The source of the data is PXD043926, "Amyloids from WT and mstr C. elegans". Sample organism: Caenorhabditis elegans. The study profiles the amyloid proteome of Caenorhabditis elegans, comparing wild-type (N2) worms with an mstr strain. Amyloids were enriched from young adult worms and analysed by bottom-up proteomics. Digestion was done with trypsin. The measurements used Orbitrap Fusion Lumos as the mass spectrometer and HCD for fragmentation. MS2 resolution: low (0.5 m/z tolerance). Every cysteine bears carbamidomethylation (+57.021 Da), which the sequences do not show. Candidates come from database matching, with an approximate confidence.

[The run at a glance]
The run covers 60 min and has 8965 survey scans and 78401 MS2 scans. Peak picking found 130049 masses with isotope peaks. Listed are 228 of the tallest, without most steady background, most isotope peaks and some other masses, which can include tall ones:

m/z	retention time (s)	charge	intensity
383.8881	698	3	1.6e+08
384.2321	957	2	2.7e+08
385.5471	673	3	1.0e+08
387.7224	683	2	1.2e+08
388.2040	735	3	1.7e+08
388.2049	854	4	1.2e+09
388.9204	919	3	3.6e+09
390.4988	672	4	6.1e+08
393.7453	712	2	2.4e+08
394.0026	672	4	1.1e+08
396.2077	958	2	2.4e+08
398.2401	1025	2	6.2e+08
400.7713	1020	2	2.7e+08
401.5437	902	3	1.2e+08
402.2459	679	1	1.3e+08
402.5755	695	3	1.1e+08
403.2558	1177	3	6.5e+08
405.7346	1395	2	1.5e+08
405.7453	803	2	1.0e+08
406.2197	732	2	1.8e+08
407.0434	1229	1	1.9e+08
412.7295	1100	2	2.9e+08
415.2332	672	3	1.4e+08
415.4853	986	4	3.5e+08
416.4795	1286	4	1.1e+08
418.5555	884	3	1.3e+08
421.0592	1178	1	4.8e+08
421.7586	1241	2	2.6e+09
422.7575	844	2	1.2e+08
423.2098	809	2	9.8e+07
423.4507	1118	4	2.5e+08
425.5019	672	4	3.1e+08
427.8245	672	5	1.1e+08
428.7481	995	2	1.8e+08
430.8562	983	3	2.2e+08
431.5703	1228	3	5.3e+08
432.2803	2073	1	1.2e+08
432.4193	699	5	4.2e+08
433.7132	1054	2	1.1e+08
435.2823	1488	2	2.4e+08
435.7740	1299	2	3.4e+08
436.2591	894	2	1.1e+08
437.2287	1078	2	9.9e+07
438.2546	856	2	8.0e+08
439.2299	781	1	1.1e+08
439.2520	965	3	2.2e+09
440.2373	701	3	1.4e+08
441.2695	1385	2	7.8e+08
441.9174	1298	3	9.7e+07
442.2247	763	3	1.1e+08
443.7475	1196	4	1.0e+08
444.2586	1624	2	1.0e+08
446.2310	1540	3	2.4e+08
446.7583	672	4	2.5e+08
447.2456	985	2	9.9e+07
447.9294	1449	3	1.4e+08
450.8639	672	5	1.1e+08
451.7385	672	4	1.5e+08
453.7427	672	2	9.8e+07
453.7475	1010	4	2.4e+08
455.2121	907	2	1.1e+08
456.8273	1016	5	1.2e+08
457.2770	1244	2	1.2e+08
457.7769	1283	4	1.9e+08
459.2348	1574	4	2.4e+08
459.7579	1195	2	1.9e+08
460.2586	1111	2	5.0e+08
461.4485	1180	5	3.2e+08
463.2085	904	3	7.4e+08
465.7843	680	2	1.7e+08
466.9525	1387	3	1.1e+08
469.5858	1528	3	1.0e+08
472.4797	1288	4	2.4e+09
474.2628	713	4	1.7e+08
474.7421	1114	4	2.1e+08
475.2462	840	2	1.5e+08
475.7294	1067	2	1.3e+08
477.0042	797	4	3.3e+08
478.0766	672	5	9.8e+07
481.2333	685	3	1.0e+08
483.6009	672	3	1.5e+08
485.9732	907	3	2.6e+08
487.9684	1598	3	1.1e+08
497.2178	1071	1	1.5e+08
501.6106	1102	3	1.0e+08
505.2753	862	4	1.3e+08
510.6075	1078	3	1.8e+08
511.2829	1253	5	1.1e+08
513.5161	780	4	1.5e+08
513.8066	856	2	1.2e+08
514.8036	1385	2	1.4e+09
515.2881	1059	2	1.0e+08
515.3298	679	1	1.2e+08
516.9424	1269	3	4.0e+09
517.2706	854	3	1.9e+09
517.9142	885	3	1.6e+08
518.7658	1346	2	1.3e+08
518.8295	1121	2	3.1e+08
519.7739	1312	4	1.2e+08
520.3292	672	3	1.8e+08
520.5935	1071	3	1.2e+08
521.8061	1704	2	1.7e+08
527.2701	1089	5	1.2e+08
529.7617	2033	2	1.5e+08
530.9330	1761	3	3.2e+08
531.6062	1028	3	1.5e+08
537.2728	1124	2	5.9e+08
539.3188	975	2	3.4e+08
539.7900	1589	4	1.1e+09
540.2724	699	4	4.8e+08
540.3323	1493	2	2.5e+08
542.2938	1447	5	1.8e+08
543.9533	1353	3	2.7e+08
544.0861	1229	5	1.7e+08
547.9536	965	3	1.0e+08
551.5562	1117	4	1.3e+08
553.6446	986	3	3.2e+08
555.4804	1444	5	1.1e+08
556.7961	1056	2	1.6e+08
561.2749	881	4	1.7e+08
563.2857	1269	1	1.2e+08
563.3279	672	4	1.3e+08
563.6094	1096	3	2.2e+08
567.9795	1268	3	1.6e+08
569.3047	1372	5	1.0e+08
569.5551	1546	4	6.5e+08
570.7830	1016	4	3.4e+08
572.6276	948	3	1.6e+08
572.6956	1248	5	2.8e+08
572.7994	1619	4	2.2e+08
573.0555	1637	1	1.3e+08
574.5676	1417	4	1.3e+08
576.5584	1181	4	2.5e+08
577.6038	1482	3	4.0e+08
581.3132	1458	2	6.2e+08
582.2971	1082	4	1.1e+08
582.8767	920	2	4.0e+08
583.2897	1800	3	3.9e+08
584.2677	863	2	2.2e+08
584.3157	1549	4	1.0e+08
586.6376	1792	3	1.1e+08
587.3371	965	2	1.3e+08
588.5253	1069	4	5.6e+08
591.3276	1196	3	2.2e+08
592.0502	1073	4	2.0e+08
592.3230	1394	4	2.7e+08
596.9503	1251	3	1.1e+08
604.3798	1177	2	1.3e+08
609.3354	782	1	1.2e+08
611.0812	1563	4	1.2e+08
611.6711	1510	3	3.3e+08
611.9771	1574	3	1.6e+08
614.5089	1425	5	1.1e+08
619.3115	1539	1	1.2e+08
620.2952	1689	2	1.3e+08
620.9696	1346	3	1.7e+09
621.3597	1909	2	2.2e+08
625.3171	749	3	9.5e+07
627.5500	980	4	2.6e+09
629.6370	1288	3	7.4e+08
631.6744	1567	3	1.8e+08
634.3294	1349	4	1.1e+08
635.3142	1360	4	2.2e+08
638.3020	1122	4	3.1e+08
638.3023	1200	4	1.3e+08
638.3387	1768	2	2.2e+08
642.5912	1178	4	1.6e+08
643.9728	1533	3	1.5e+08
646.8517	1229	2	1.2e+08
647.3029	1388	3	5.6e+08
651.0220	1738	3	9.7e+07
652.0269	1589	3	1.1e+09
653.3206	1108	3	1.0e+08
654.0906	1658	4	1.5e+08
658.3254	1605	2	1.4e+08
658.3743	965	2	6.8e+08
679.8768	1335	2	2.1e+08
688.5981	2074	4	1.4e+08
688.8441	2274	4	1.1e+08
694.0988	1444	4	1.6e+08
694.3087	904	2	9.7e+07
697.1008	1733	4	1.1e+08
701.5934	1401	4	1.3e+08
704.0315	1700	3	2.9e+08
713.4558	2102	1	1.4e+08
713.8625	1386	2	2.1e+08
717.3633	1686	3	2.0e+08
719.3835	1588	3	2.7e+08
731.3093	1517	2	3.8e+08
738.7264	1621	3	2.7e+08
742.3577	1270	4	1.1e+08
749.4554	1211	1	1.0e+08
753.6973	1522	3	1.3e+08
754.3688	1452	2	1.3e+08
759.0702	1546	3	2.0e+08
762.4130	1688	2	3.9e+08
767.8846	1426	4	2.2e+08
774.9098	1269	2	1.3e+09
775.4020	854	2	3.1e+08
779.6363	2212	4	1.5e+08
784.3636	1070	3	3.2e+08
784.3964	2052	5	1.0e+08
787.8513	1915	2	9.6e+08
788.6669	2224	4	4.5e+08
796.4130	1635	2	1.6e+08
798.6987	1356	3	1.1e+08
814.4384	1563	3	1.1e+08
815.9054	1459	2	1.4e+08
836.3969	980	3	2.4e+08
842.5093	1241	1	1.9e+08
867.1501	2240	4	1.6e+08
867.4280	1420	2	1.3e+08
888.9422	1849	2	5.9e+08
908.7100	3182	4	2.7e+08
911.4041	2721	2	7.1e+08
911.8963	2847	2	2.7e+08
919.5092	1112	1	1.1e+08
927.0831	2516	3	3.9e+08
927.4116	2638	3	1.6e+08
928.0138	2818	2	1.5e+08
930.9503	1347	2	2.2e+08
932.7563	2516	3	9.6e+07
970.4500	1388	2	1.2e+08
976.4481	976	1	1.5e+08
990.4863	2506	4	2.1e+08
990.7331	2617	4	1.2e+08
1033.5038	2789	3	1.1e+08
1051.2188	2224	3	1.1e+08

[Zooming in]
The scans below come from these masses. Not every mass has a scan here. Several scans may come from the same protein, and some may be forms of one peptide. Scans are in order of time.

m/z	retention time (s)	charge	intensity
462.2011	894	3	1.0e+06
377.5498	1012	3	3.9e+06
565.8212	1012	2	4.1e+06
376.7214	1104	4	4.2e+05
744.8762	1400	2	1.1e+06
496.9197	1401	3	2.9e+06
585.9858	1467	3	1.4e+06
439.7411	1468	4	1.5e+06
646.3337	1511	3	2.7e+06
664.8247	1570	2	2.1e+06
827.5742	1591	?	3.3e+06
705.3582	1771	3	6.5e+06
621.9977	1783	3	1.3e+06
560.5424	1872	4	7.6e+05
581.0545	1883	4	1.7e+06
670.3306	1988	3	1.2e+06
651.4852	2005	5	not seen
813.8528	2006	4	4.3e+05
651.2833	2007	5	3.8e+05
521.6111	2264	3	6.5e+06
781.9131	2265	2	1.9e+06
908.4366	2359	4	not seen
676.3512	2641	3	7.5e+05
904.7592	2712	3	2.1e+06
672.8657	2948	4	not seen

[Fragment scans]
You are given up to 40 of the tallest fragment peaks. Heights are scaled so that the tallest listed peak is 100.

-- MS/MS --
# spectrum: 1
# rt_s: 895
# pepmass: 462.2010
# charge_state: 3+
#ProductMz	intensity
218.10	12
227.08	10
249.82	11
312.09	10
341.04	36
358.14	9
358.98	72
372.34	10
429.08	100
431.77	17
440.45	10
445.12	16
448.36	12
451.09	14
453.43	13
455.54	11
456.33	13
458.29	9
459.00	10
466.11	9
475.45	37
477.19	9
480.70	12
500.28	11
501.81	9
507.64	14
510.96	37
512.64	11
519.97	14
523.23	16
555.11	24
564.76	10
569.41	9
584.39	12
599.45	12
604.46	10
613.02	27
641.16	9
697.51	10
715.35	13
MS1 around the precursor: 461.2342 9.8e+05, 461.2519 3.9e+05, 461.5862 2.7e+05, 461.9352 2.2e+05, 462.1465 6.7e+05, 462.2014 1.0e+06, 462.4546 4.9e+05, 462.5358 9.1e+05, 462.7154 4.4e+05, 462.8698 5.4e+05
Candidate sequences:
- CGFASFCDKHR (99%)
Identified fragments: 218.10 [b2], 312.09 [y2], 341.04 [y8^3+], 358.14 [y5^2+], 431.77 [y6^2+], 440.45 [y3], 456.33 [prec-H2O^3+], 475.45 [y7^2+], 510.96 [y8^2+], 523.23 [b5], 584.39 [y9^2+], 613.02 [y10^2+], 715.35 [y5]

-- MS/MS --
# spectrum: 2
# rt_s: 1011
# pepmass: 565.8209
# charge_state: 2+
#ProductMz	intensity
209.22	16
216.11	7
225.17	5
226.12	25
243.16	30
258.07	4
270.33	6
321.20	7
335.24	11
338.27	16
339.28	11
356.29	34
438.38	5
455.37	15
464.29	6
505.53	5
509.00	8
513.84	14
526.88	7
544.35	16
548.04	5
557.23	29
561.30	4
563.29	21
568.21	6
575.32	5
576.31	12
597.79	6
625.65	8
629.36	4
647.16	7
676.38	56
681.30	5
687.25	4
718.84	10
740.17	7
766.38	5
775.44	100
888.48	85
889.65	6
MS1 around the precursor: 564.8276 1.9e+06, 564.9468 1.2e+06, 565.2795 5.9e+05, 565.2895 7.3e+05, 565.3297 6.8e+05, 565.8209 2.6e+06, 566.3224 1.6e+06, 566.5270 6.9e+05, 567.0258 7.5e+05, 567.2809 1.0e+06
Candidate sequences:
- NKLVIVECR (99%)
Identified fragments: 225.17 [b2-H2O], 226.12 [b2-NH3], 243.16 [b2], 335.24 [y2], 338.27 [b3-H2O], 356.29 [b3], 438.38 [b4-NH3], 455.37 [b4], 464.29 [y3], 509.00 [y8^2+], 563.29 [y4], 676.38 [y5], 775.44 [y6], 888.48 [y7], 889.65 [y7 13C]

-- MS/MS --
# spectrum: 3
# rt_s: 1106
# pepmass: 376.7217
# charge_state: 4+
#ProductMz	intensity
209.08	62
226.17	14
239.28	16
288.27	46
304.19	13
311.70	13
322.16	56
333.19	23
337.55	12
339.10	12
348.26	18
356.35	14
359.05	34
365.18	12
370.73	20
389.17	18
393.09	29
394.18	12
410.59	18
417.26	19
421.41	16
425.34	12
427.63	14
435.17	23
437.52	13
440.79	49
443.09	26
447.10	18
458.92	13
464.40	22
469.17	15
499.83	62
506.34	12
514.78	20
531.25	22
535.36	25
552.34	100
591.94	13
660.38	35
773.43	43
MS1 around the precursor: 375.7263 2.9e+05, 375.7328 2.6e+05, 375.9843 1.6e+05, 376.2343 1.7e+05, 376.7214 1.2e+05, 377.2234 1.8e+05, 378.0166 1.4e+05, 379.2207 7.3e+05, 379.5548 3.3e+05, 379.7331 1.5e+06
Candidate sequences:
- IAHLAPKLENEIR (99%)
Identified fragments: 288.27 [y2], 304.19 [b3-H2O], 322.16 [b3], 417.26 [y3], 440.79 [y11^3+], 499.83 [y8^2+], 506.34 [b5], 531.25 [y4], 535.36 [y9^2+ or b10-H2O^2+], 591.94 [y10^2+], 660.38 [y5], 773.43 [y6]

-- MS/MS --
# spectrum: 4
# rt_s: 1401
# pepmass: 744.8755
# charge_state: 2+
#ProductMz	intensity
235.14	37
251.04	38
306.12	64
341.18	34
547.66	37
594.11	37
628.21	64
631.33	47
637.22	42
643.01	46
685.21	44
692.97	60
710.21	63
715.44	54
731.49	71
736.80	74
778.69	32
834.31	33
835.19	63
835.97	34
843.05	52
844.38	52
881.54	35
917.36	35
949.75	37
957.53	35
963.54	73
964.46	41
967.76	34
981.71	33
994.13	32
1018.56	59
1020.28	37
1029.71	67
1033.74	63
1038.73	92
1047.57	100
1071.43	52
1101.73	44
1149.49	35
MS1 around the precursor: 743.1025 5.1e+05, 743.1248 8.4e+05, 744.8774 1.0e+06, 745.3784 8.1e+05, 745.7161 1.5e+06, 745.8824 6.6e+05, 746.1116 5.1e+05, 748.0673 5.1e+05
Candidate sequences:
- AYALNIEHDISSR (85%)
Identified fragments: 235.14 [b2], 306.12 [b3]

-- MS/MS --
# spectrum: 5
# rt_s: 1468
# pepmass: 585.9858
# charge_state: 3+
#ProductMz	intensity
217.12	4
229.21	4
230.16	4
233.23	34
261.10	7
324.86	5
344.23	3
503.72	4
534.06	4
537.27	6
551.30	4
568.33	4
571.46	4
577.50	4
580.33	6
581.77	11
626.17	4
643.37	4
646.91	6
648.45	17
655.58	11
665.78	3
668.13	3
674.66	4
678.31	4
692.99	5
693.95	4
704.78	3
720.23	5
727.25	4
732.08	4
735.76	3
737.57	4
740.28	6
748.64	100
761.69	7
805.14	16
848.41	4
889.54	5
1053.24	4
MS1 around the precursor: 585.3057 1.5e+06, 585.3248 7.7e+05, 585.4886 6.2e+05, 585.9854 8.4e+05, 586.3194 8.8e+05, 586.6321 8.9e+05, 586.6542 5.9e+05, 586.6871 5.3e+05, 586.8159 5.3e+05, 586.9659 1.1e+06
Candidate sequences:
- FIGEQEYKLPFKTR (99%)
Identified fragments: 233.23 [a2], 261.10 [b2], 324.86 [y5^2+], 551.30 [y4], 648.45 [y5], 655.58 [y10^2+], 748.64 [y12^2+], 805.14 [y13^2+], 889.54 [y7]

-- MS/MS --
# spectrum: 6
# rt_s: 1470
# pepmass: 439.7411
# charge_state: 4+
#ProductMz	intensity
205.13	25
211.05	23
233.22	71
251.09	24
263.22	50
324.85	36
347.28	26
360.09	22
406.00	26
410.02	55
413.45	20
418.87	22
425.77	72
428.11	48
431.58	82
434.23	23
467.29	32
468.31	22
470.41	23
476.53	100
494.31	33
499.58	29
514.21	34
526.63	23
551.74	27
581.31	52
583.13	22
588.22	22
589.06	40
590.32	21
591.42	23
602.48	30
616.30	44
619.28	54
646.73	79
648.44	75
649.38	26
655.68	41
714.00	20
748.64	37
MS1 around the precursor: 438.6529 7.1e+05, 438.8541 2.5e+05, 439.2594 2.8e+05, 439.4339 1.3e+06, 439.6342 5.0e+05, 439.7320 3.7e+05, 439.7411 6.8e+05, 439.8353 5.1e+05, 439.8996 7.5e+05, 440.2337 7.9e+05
The same neutral mass as scan 5, at another charge and at about the same time. The peaks in common include scan 5's y5, y5^2+, y10^2+ and y12^2+.
Candidate sequences:
- FIGEQEYKLPFKTR (85%)
Identified fragments: 233.22 [a2], 324.85 [y5^2+], 434.23 [b7^2+], 499.58 [y12^3+], 526.63 [y8^2+], 591.42 [y9^2+], 648.44 [y5], 649.38 [y5 13C], 655.68 [y10^2+], 748.64 [y12^2+]

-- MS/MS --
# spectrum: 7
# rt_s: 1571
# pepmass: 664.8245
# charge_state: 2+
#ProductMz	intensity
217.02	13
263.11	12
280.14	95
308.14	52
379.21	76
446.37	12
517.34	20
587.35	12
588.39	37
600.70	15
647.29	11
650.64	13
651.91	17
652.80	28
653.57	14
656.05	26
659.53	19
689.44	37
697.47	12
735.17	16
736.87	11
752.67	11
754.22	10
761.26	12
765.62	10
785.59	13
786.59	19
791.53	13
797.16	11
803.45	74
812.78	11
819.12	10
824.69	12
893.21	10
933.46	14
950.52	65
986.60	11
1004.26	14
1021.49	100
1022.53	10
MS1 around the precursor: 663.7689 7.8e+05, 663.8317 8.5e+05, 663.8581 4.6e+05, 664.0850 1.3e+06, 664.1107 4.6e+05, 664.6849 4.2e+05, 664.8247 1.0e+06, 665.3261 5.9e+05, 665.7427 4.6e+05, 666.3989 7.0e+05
Candidate sequences:
- CFAFNTAAATVR (99%)
Identified fragments: 280.14 [a2], 308.14 [b2], 379.21 [b3], 446.37 [y4], 517.34 [y5], 588.39 [y6], 656.05 [prec-H2O^2+], 689.44 [y7], 803.45 [y8], 933.46 [y9-NH3], 950.52 [y9], 1021.49 [y10], 1022.53 [y10 13C]

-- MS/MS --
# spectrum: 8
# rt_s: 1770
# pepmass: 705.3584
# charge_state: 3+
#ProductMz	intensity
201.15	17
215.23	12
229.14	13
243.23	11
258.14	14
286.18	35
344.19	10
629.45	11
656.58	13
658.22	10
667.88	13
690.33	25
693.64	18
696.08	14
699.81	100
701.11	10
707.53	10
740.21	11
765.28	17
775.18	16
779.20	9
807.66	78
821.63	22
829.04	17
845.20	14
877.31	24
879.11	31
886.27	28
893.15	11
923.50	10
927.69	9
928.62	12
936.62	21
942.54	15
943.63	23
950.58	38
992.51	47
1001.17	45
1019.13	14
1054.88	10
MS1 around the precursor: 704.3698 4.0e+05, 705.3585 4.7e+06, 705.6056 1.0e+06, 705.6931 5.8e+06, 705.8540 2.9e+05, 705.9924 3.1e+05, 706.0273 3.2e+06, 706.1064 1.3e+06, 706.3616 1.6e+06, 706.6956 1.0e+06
Candidate sequences:
- ELTKNENSTVKMMFSIGGK (25%)
Identified fragments: 215.23 [a2], 243.23 [b2], 344.19 [b3], 765.28 [y14^2+], 886.27 [y16^2+], 927.69 [b16^2+ or y17-H2O^2+], 936.62 [y17^2+]

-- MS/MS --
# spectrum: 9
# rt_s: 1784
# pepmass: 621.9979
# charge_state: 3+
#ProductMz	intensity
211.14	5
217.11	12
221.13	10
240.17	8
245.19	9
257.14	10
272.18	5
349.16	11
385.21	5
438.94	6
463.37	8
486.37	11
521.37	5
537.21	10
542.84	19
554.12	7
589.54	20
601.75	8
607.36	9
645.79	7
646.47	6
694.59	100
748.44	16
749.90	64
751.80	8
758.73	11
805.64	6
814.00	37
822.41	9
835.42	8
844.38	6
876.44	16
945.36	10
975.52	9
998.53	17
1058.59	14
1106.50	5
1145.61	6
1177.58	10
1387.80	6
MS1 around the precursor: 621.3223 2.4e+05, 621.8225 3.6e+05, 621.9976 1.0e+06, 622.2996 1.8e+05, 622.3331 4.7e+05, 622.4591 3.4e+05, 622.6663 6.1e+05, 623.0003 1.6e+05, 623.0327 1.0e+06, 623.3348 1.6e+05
Candidate sequences:
- GYQQPIAMVKFDTIPR (99%)
Identified fragments: 221.13 [b2], 272.18 [y2], 349.16 [b3], 385.21 [y3], 438.94 [y7^2+], 463.37 [y12^3+], 486.37 [y4], 542.84 [y14-H2O^3+], 554.12 [y9^2+], 589.54 [y10^2+], 645.79 [y11^2+], 694.59 [y12^2+], 748.44 [y6], 749.90 [y13-H2O^2+ or y13-NH3^2+], 758.73 [y13^2+], 822.41 [y14^2+], 876.44 [y7], 975.52 [y8], 1106.50 [y9], 1177.58 [y10], 1387.80 [y12]

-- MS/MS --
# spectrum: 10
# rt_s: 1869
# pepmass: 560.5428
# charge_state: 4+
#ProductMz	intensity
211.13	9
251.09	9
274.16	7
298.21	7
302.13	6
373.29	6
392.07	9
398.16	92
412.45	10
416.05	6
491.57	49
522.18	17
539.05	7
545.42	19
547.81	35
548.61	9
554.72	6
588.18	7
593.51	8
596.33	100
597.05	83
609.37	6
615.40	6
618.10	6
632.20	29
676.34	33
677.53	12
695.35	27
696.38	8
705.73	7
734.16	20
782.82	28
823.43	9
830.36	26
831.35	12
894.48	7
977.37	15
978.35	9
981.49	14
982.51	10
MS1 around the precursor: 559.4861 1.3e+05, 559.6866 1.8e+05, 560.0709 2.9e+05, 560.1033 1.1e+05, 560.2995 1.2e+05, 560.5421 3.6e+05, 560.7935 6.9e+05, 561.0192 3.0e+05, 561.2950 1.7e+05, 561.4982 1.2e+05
Candidate sequences:
- LHFFMPGFAPLSAKGTQAYR (99%)
Identified fragments: 251.09 [b2], 398.16 [b3], 412.45 [y7^2+], 491.57 [y9^2+], 522.18 [y15^3+], 547.81 [y10^2+], 596.33 [y11^2+], 632.20 [y12^2+], 676.34 [b5], 677.53 [b5 13C], 695.35 [y6], 696.38 [y6 13C], 734.16 [y14^2+], 782.82 [y15^2+], 823.43 [y7], 830.36 [b7], 831.35 [b7 13C], 894.48 [y8], 977.37 [b8], 978.35 [b8 13C], 981.49 [y9], 982.51 [y9 13C]

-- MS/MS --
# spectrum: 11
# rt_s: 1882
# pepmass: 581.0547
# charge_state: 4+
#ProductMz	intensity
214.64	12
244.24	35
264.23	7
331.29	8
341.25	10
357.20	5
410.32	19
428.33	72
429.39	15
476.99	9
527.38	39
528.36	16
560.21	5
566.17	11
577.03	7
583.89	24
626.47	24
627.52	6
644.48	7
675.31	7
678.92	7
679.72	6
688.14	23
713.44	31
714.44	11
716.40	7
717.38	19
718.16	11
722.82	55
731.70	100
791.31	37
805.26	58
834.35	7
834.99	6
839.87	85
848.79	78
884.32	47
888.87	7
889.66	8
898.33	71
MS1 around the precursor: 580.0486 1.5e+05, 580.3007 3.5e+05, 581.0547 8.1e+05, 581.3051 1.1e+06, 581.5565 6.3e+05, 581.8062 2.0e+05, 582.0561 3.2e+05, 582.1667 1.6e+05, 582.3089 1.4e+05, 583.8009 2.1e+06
Candidate sequences:
- IREEFPDRIMSSFSVVPSPK (99%)
Identified fragments: 214.64 [y4^2+], 244.24 [y2], 264.23 [y5^2+], 331.29 [y3], 357.20 [y7^2+], 410.32 [y4-H2O], 428.33 [y4], 429.39 [y4 13C], 527.38 [y5], 566.17 [b14^3+], 626.47 [y6], 627.52 [y6 13C], 644.48 [b10^2+], 675.31 [b5], 688.14 [b11^2+], 713.44 [y7], 714.44 [y7 13C], 731.70 [b12^2+], 805.26 [b13^2+], 848.79 [b14^2+], 898.33 [b15^2+]

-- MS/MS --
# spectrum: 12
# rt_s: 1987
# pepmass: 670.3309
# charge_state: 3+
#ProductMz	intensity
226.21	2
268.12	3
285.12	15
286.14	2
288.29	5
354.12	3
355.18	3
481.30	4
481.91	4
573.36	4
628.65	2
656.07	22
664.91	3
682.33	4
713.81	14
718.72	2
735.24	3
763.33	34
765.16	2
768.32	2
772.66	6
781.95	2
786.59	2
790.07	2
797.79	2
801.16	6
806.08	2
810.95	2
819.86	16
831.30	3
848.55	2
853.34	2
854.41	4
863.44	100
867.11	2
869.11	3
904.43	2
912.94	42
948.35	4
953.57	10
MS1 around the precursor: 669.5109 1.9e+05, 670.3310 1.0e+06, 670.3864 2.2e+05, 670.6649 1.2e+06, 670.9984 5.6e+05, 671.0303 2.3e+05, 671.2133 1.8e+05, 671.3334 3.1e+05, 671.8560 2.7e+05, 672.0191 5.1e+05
Candidate sequences:
- NAVSIVDSFDICDRELR (99%)
Identified fragments: 268.12 [b3-NH3], 285.12 [b3], 288.29 [y2], 481.30 [y7^2+], 573.36 [y4], 656.07 [y10^2+], 682.33 [b7-NH3], 713.81 [y11^2+], 763.33 [y12^2+], 786.59 [b8], 819.86 [y13^2+], 848.55 [y6], 912.94 [y15^2+]

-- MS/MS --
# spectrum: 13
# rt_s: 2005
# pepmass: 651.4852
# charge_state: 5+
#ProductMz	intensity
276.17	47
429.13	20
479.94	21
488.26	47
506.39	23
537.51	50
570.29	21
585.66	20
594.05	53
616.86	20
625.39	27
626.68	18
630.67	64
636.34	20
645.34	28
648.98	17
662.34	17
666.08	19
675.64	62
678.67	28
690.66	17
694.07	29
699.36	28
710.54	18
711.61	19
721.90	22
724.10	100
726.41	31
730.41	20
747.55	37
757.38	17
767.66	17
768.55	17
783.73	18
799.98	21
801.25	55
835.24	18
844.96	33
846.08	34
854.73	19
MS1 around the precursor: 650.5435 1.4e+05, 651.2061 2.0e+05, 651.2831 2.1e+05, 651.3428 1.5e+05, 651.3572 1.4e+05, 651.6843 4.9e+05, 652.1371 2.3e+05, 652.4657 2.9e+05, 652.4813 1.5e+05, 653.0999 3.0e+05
Candidate sequences:
- RVDGSDFEGHCWPGSSEYLDFWHPDTR isolated at M+1 (90%)
Identified fragments: 276.17 [y2], 479.94 [y7^2+], 488.26 [y4], 537.51 [y8^2+], 594.05 [y9^2+], 625.39 [y5], 675.64 [y10^2+], 724.10 [b12^2+], 801.25 [b14^2+]

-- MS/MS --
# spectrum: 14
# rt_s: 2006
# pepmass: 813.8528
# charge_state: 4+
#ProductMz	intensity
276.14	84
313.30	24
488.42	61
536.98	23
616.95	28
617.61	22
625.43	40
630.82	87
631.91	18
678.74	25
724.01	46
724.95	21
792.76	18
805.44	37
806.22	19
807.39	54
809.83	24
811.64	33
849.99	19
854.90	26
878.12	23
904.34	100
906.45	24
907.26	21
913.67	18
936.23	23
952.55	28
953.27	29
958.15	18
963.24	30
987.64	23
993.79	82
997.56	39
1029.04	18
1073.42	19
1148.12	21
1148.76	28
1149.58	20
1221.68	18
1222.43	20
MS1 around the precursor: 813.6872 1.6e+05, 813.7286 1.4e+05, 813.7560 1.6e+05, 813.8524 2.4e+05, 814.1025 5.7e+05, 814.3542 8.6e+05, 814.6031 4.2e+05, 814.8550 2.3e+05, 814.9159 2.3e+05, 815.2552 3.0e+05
Candidate sequences:
- RVDGSDFEGHCWPGSSEYLDFWHPDTR (99%)
Identified fragments: 276.14 [y2], 313.30 [y5^2+], 488.42 [y4], 625.43 [y5], 630.82 [b11^2+], 724.01 [b12^2+], 809.83 [prec-H2O^4+], 811.64 [y6], 904.34 [y15^2+], 906.45 [b8], 913.67 [y22^3+], 952.55 [b17^2+], 1073.42 [y8], 1148.12 [b20^2+], 1221.68 [b21^2+]

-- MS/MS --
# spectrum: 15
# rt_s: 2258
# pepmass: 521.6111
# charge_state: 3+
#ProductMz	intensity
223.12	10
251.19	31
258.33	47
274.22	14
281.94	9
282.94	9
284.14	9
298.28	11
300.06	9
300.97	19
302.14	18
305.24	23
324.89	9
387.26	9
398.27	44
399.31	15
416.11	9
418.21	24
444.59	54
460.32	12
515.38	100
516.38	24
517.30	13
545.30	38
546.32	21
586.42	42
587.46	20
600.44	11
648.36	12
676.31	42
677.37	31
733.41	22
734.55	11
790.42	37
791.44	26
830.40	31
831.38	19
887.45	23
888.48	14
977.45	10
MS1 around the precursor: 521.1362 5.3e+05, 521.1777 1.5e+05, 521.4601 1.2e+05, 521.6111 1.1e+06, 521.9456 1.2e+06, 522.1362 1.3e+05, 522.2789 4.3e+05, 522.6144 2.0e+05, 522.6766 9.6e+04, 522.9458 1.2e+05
Compared with scan 10, this peptide measures about 676.33 Da lighter. The peaks in common include scan 10's b2, b3, b5, b7 and b8. Shifted by that mass, divided by the ion's charge: that scan's y9 to 305.24 (y3 here), y11^2+ to 258.33 (y5^2+ here), y15^2+ to 444.59 (y9^2+ here).
Candidate sequences:
- LHFFMPGFAPLSAK (99%)
Identified fragments: 223.12 [a2], 251.19 [b2], 258.33 [y5^2+], 305.24 [y3], 398.27 [b3], 399.31 [b3 13C], 416.11 [b7^2+], 418.21 [y4], 444.59 [y9^2+], 515.38 [y5], 516.38 [y5 13C], 545.30 [b4], 586.42 [y6], 587.46 [y6 13C], 676.31 [b5], 733.41 [y7], 734.55 [y7 13C], 790.42 [y8], 830.40 [b7], 831.38 [b7 13C], 887.45 [y9], 888.48 [y9 13C], 977.45 [b8]

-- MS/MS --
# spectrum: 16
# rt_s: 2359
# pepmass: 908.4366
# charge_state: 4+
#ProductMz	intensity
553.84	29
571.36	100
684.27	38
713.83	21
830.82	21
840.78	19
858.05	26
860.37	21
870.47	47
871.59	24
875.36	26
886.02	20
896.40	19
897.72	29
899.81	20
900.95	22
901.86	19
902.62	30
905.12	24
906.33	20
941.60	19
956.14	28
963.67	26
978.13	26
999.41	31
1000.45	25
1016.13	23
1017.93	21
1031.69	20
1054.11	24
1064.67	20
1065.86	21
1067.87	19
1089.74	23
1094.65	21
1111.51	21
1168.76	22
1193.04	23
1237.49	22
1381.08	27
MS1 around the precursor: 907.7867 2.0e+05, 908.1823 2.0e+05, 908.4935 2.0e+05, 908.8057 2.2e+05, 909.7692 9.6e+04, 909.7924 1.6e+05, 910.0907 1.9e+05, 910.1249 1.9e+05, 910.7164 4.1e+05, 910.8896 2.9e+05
Candidate sequences:
- MSMREVDEQMLNVQNKNSSYFVEWIPNNVK isolated at M+1 (90%)
Identified fragments: 553.84 [b9^2+], 571.36 [y5], 684.27 [y6], 870.47 [y7], 871.59 [y7 13C], 999.41 [y8], 1067.87 [b18^2+], 1111.51 [b19^2+], 1193.04 [b20^2+], 1237.49 [b10], 1381.08 [b23^2+]

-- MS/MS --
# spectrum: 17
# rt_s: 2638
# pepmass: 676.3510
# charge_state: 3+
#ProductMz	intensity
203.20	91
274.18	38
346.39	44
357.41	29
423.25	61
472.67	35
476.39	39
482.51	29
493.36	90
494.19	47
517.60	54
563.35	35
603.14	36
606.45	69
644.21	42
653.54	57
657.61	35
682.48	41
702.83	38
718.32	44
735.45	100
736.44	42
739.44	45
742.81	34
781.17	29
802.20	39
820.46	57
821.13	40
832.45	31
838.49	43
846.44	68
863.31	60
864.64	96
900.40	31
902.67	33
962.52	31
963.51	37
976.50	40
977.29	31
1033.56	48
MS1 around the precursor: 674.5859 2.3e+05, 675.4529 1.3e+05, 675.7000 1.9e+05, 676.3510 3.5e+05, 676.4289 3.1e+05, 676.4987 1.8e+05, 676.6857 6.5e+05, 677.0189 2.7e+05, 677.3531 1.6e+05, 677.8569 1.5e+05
Candidate sequences:
- MAATFVGNSTAIQELFK[Carbamyl]R (40%)
Identified fragments: 203.20 [b2], 274.18 [b3], 346.39 [y2], 357.41 [b4-H2O], 493.36 [y3], 606.45 [y4], 735.45 [y5], 736.44 [y5 13C], 863.31 [y6], 976.50 [y7]

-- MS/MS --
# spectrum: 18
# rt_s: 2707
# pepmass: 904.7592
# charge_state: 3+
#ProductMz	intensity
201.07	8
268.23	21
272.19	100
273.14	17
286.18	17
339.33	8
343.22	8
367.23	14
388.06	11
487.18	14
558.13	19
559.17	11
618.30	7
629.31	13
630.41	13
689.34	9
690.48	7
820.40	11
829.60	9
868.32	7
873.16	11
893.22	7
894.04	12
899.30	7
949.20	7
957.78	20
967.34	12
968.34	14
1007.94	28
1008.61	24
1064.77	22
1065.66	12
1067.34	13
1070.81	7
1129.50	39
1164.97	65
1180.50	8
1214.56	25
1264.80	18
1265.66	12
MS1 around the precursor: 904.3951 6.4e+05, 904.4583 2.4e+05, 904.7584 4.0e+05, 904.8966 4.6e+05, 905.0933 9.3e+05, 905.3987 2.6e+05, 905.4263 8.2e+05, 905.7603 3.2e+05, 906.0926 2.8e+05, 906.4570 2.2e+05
Candidate sequences:
- ALTVAELTQQMFDAKNMMAACDPR (99%)
Identified fragments: 268.23 [b3-H2O], 272.19 [y2], 286.18 [b3], 367.23 [b4-H2O], 618.30 [y5], 689.34 [y6], 820.40 [y7], 829.60 [y14^2+], 957.78 [y16^2+], 1007.94 [y17^2+], 1064.77 [y18^2+], 1164.97 [y20^2+], 1264.80 [y11 or y22^2+]

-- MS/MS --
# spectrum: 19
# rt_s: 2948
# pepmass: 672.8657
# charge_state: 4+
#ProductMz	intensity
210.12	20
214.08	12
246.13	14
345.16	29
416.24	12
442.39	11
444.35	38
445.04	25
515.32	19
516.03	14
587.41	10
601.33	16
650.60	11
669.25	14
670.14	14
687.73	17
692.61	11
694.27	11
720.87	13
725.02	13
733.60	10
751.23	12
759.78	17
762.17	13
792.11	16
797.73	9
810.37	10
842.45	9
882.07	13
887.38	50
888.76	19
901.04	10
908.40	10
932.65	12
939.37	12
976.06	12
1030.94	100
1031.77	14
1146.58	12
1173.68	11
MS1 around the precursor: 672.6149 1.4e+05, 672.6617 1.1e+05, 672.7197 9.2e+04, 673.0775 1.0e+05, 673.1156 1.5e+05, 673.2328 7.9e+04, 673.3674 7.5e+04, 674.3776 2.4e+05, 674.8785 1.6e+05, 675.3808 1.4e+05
Candidate sequences:
- LAVNMVPFPRLHFFMPGFAPLSAK isolated at M+1 (90%)
Identified fragments: 444.35 [y9^2+], 515.32 [y5], 762.17 [b13^2+], 887.38 [y9], 901.04 [b15^2+], 908.40 [y16^2+], 1030.94 [y18^2+]

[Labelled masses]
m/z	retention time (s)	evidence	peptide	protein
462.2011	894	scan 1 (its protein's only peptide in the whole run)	CGFASFCDKHR	F37H8.5 (rests on one peptide)
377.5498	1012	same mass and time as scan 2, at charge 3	NKLVIVECR	nkb-1 (or a close relative)
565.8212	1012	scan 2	NKLVIVECR	nkb-1 (or a close relative)
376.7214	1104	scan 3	IAHLAPKLENEIR	mmaa-1
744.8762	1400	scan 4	AYALNIEHDISSR	nkb-1
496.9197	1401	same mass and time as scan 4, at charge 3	AYALNIEHDISSR	nkb-1
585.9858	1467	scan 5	FIGEQEYKLPFKTR	lec-5
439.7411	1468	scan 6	FIGEQEYKLPFKTR	lec-5
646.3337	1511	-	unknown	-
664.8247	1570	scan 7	CFAFNTAAATVR	acox-1.5
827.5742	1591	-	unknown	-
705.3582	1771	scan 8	ELTKNENSTVKMMFSIGGK (only a guess)	-
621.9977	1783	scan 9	GYQQPIAMVKFDTIPR	nkb-1
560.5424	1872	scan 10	LHFFMPGFAPLSAKGTQAYR	tbb-2
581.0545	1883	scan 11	IREEFPDRIMSSFSVVPSPK	a variant or close relative of tbb-2
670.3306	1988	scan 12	NAVSIVDSFDICDRELR	acox-1.5
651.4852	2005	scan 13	RVDGSDFEGHCWPGSSEYLDFWHPDTR isolated at M+1	aagr-3
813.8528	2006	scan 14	RVDGSDFEGHCWPGSSEYLDFWHPDTR	aagr-3
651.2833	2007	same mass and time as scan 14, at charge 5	RVDGSDFEGHCWPGSSEYLDFWHPDTR	aagr-3
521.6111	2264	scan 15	LHFFMPGFAPLSAK	tbb-2
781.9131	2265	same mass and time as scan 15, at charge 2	LHFFMPGFAPLSAK	tbb-2
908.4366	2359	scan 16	MSMREVDEQMLNVQNKNSSYFVEWIPNNVK isolated at M+1	tbb-2
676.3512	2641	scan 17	MAATFVGNSTAIQELFK[Carbamyl]R (only a guess)	tbb-2 (or a close relative), if the peptide is right
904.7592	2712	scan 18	ALTVAELTQQMFDAKNMMAACDPR	tbb-2
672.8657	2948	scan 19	LAVNMVPFPRLHFFMPGFAPLSAK isolated at M+1	tbb-2

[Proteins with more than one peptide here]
- Scans 2, 4 and 9: 3 peptides of Sodium/potassium-transporting ATPase subunit beta-1 (nkb-1, Q93235). These scans cover residues 262-299 of its 320 residues. 1 of the peptides could also come from a close relative.
- Scans 7 and 12: 2 peptides of Probable acyl-coenzyme A oxidase acox-1.5 (acox-1.5, P34355). These scans cover residues 350-361 and 601-617 of its 659 residues.
- Scans 10, 11, 15, 16, 18 and 19: 6 peptides of Tubulin beta-2 chain (tbb-2, P52275) or of its close relatives. Scan 17 may belong here too.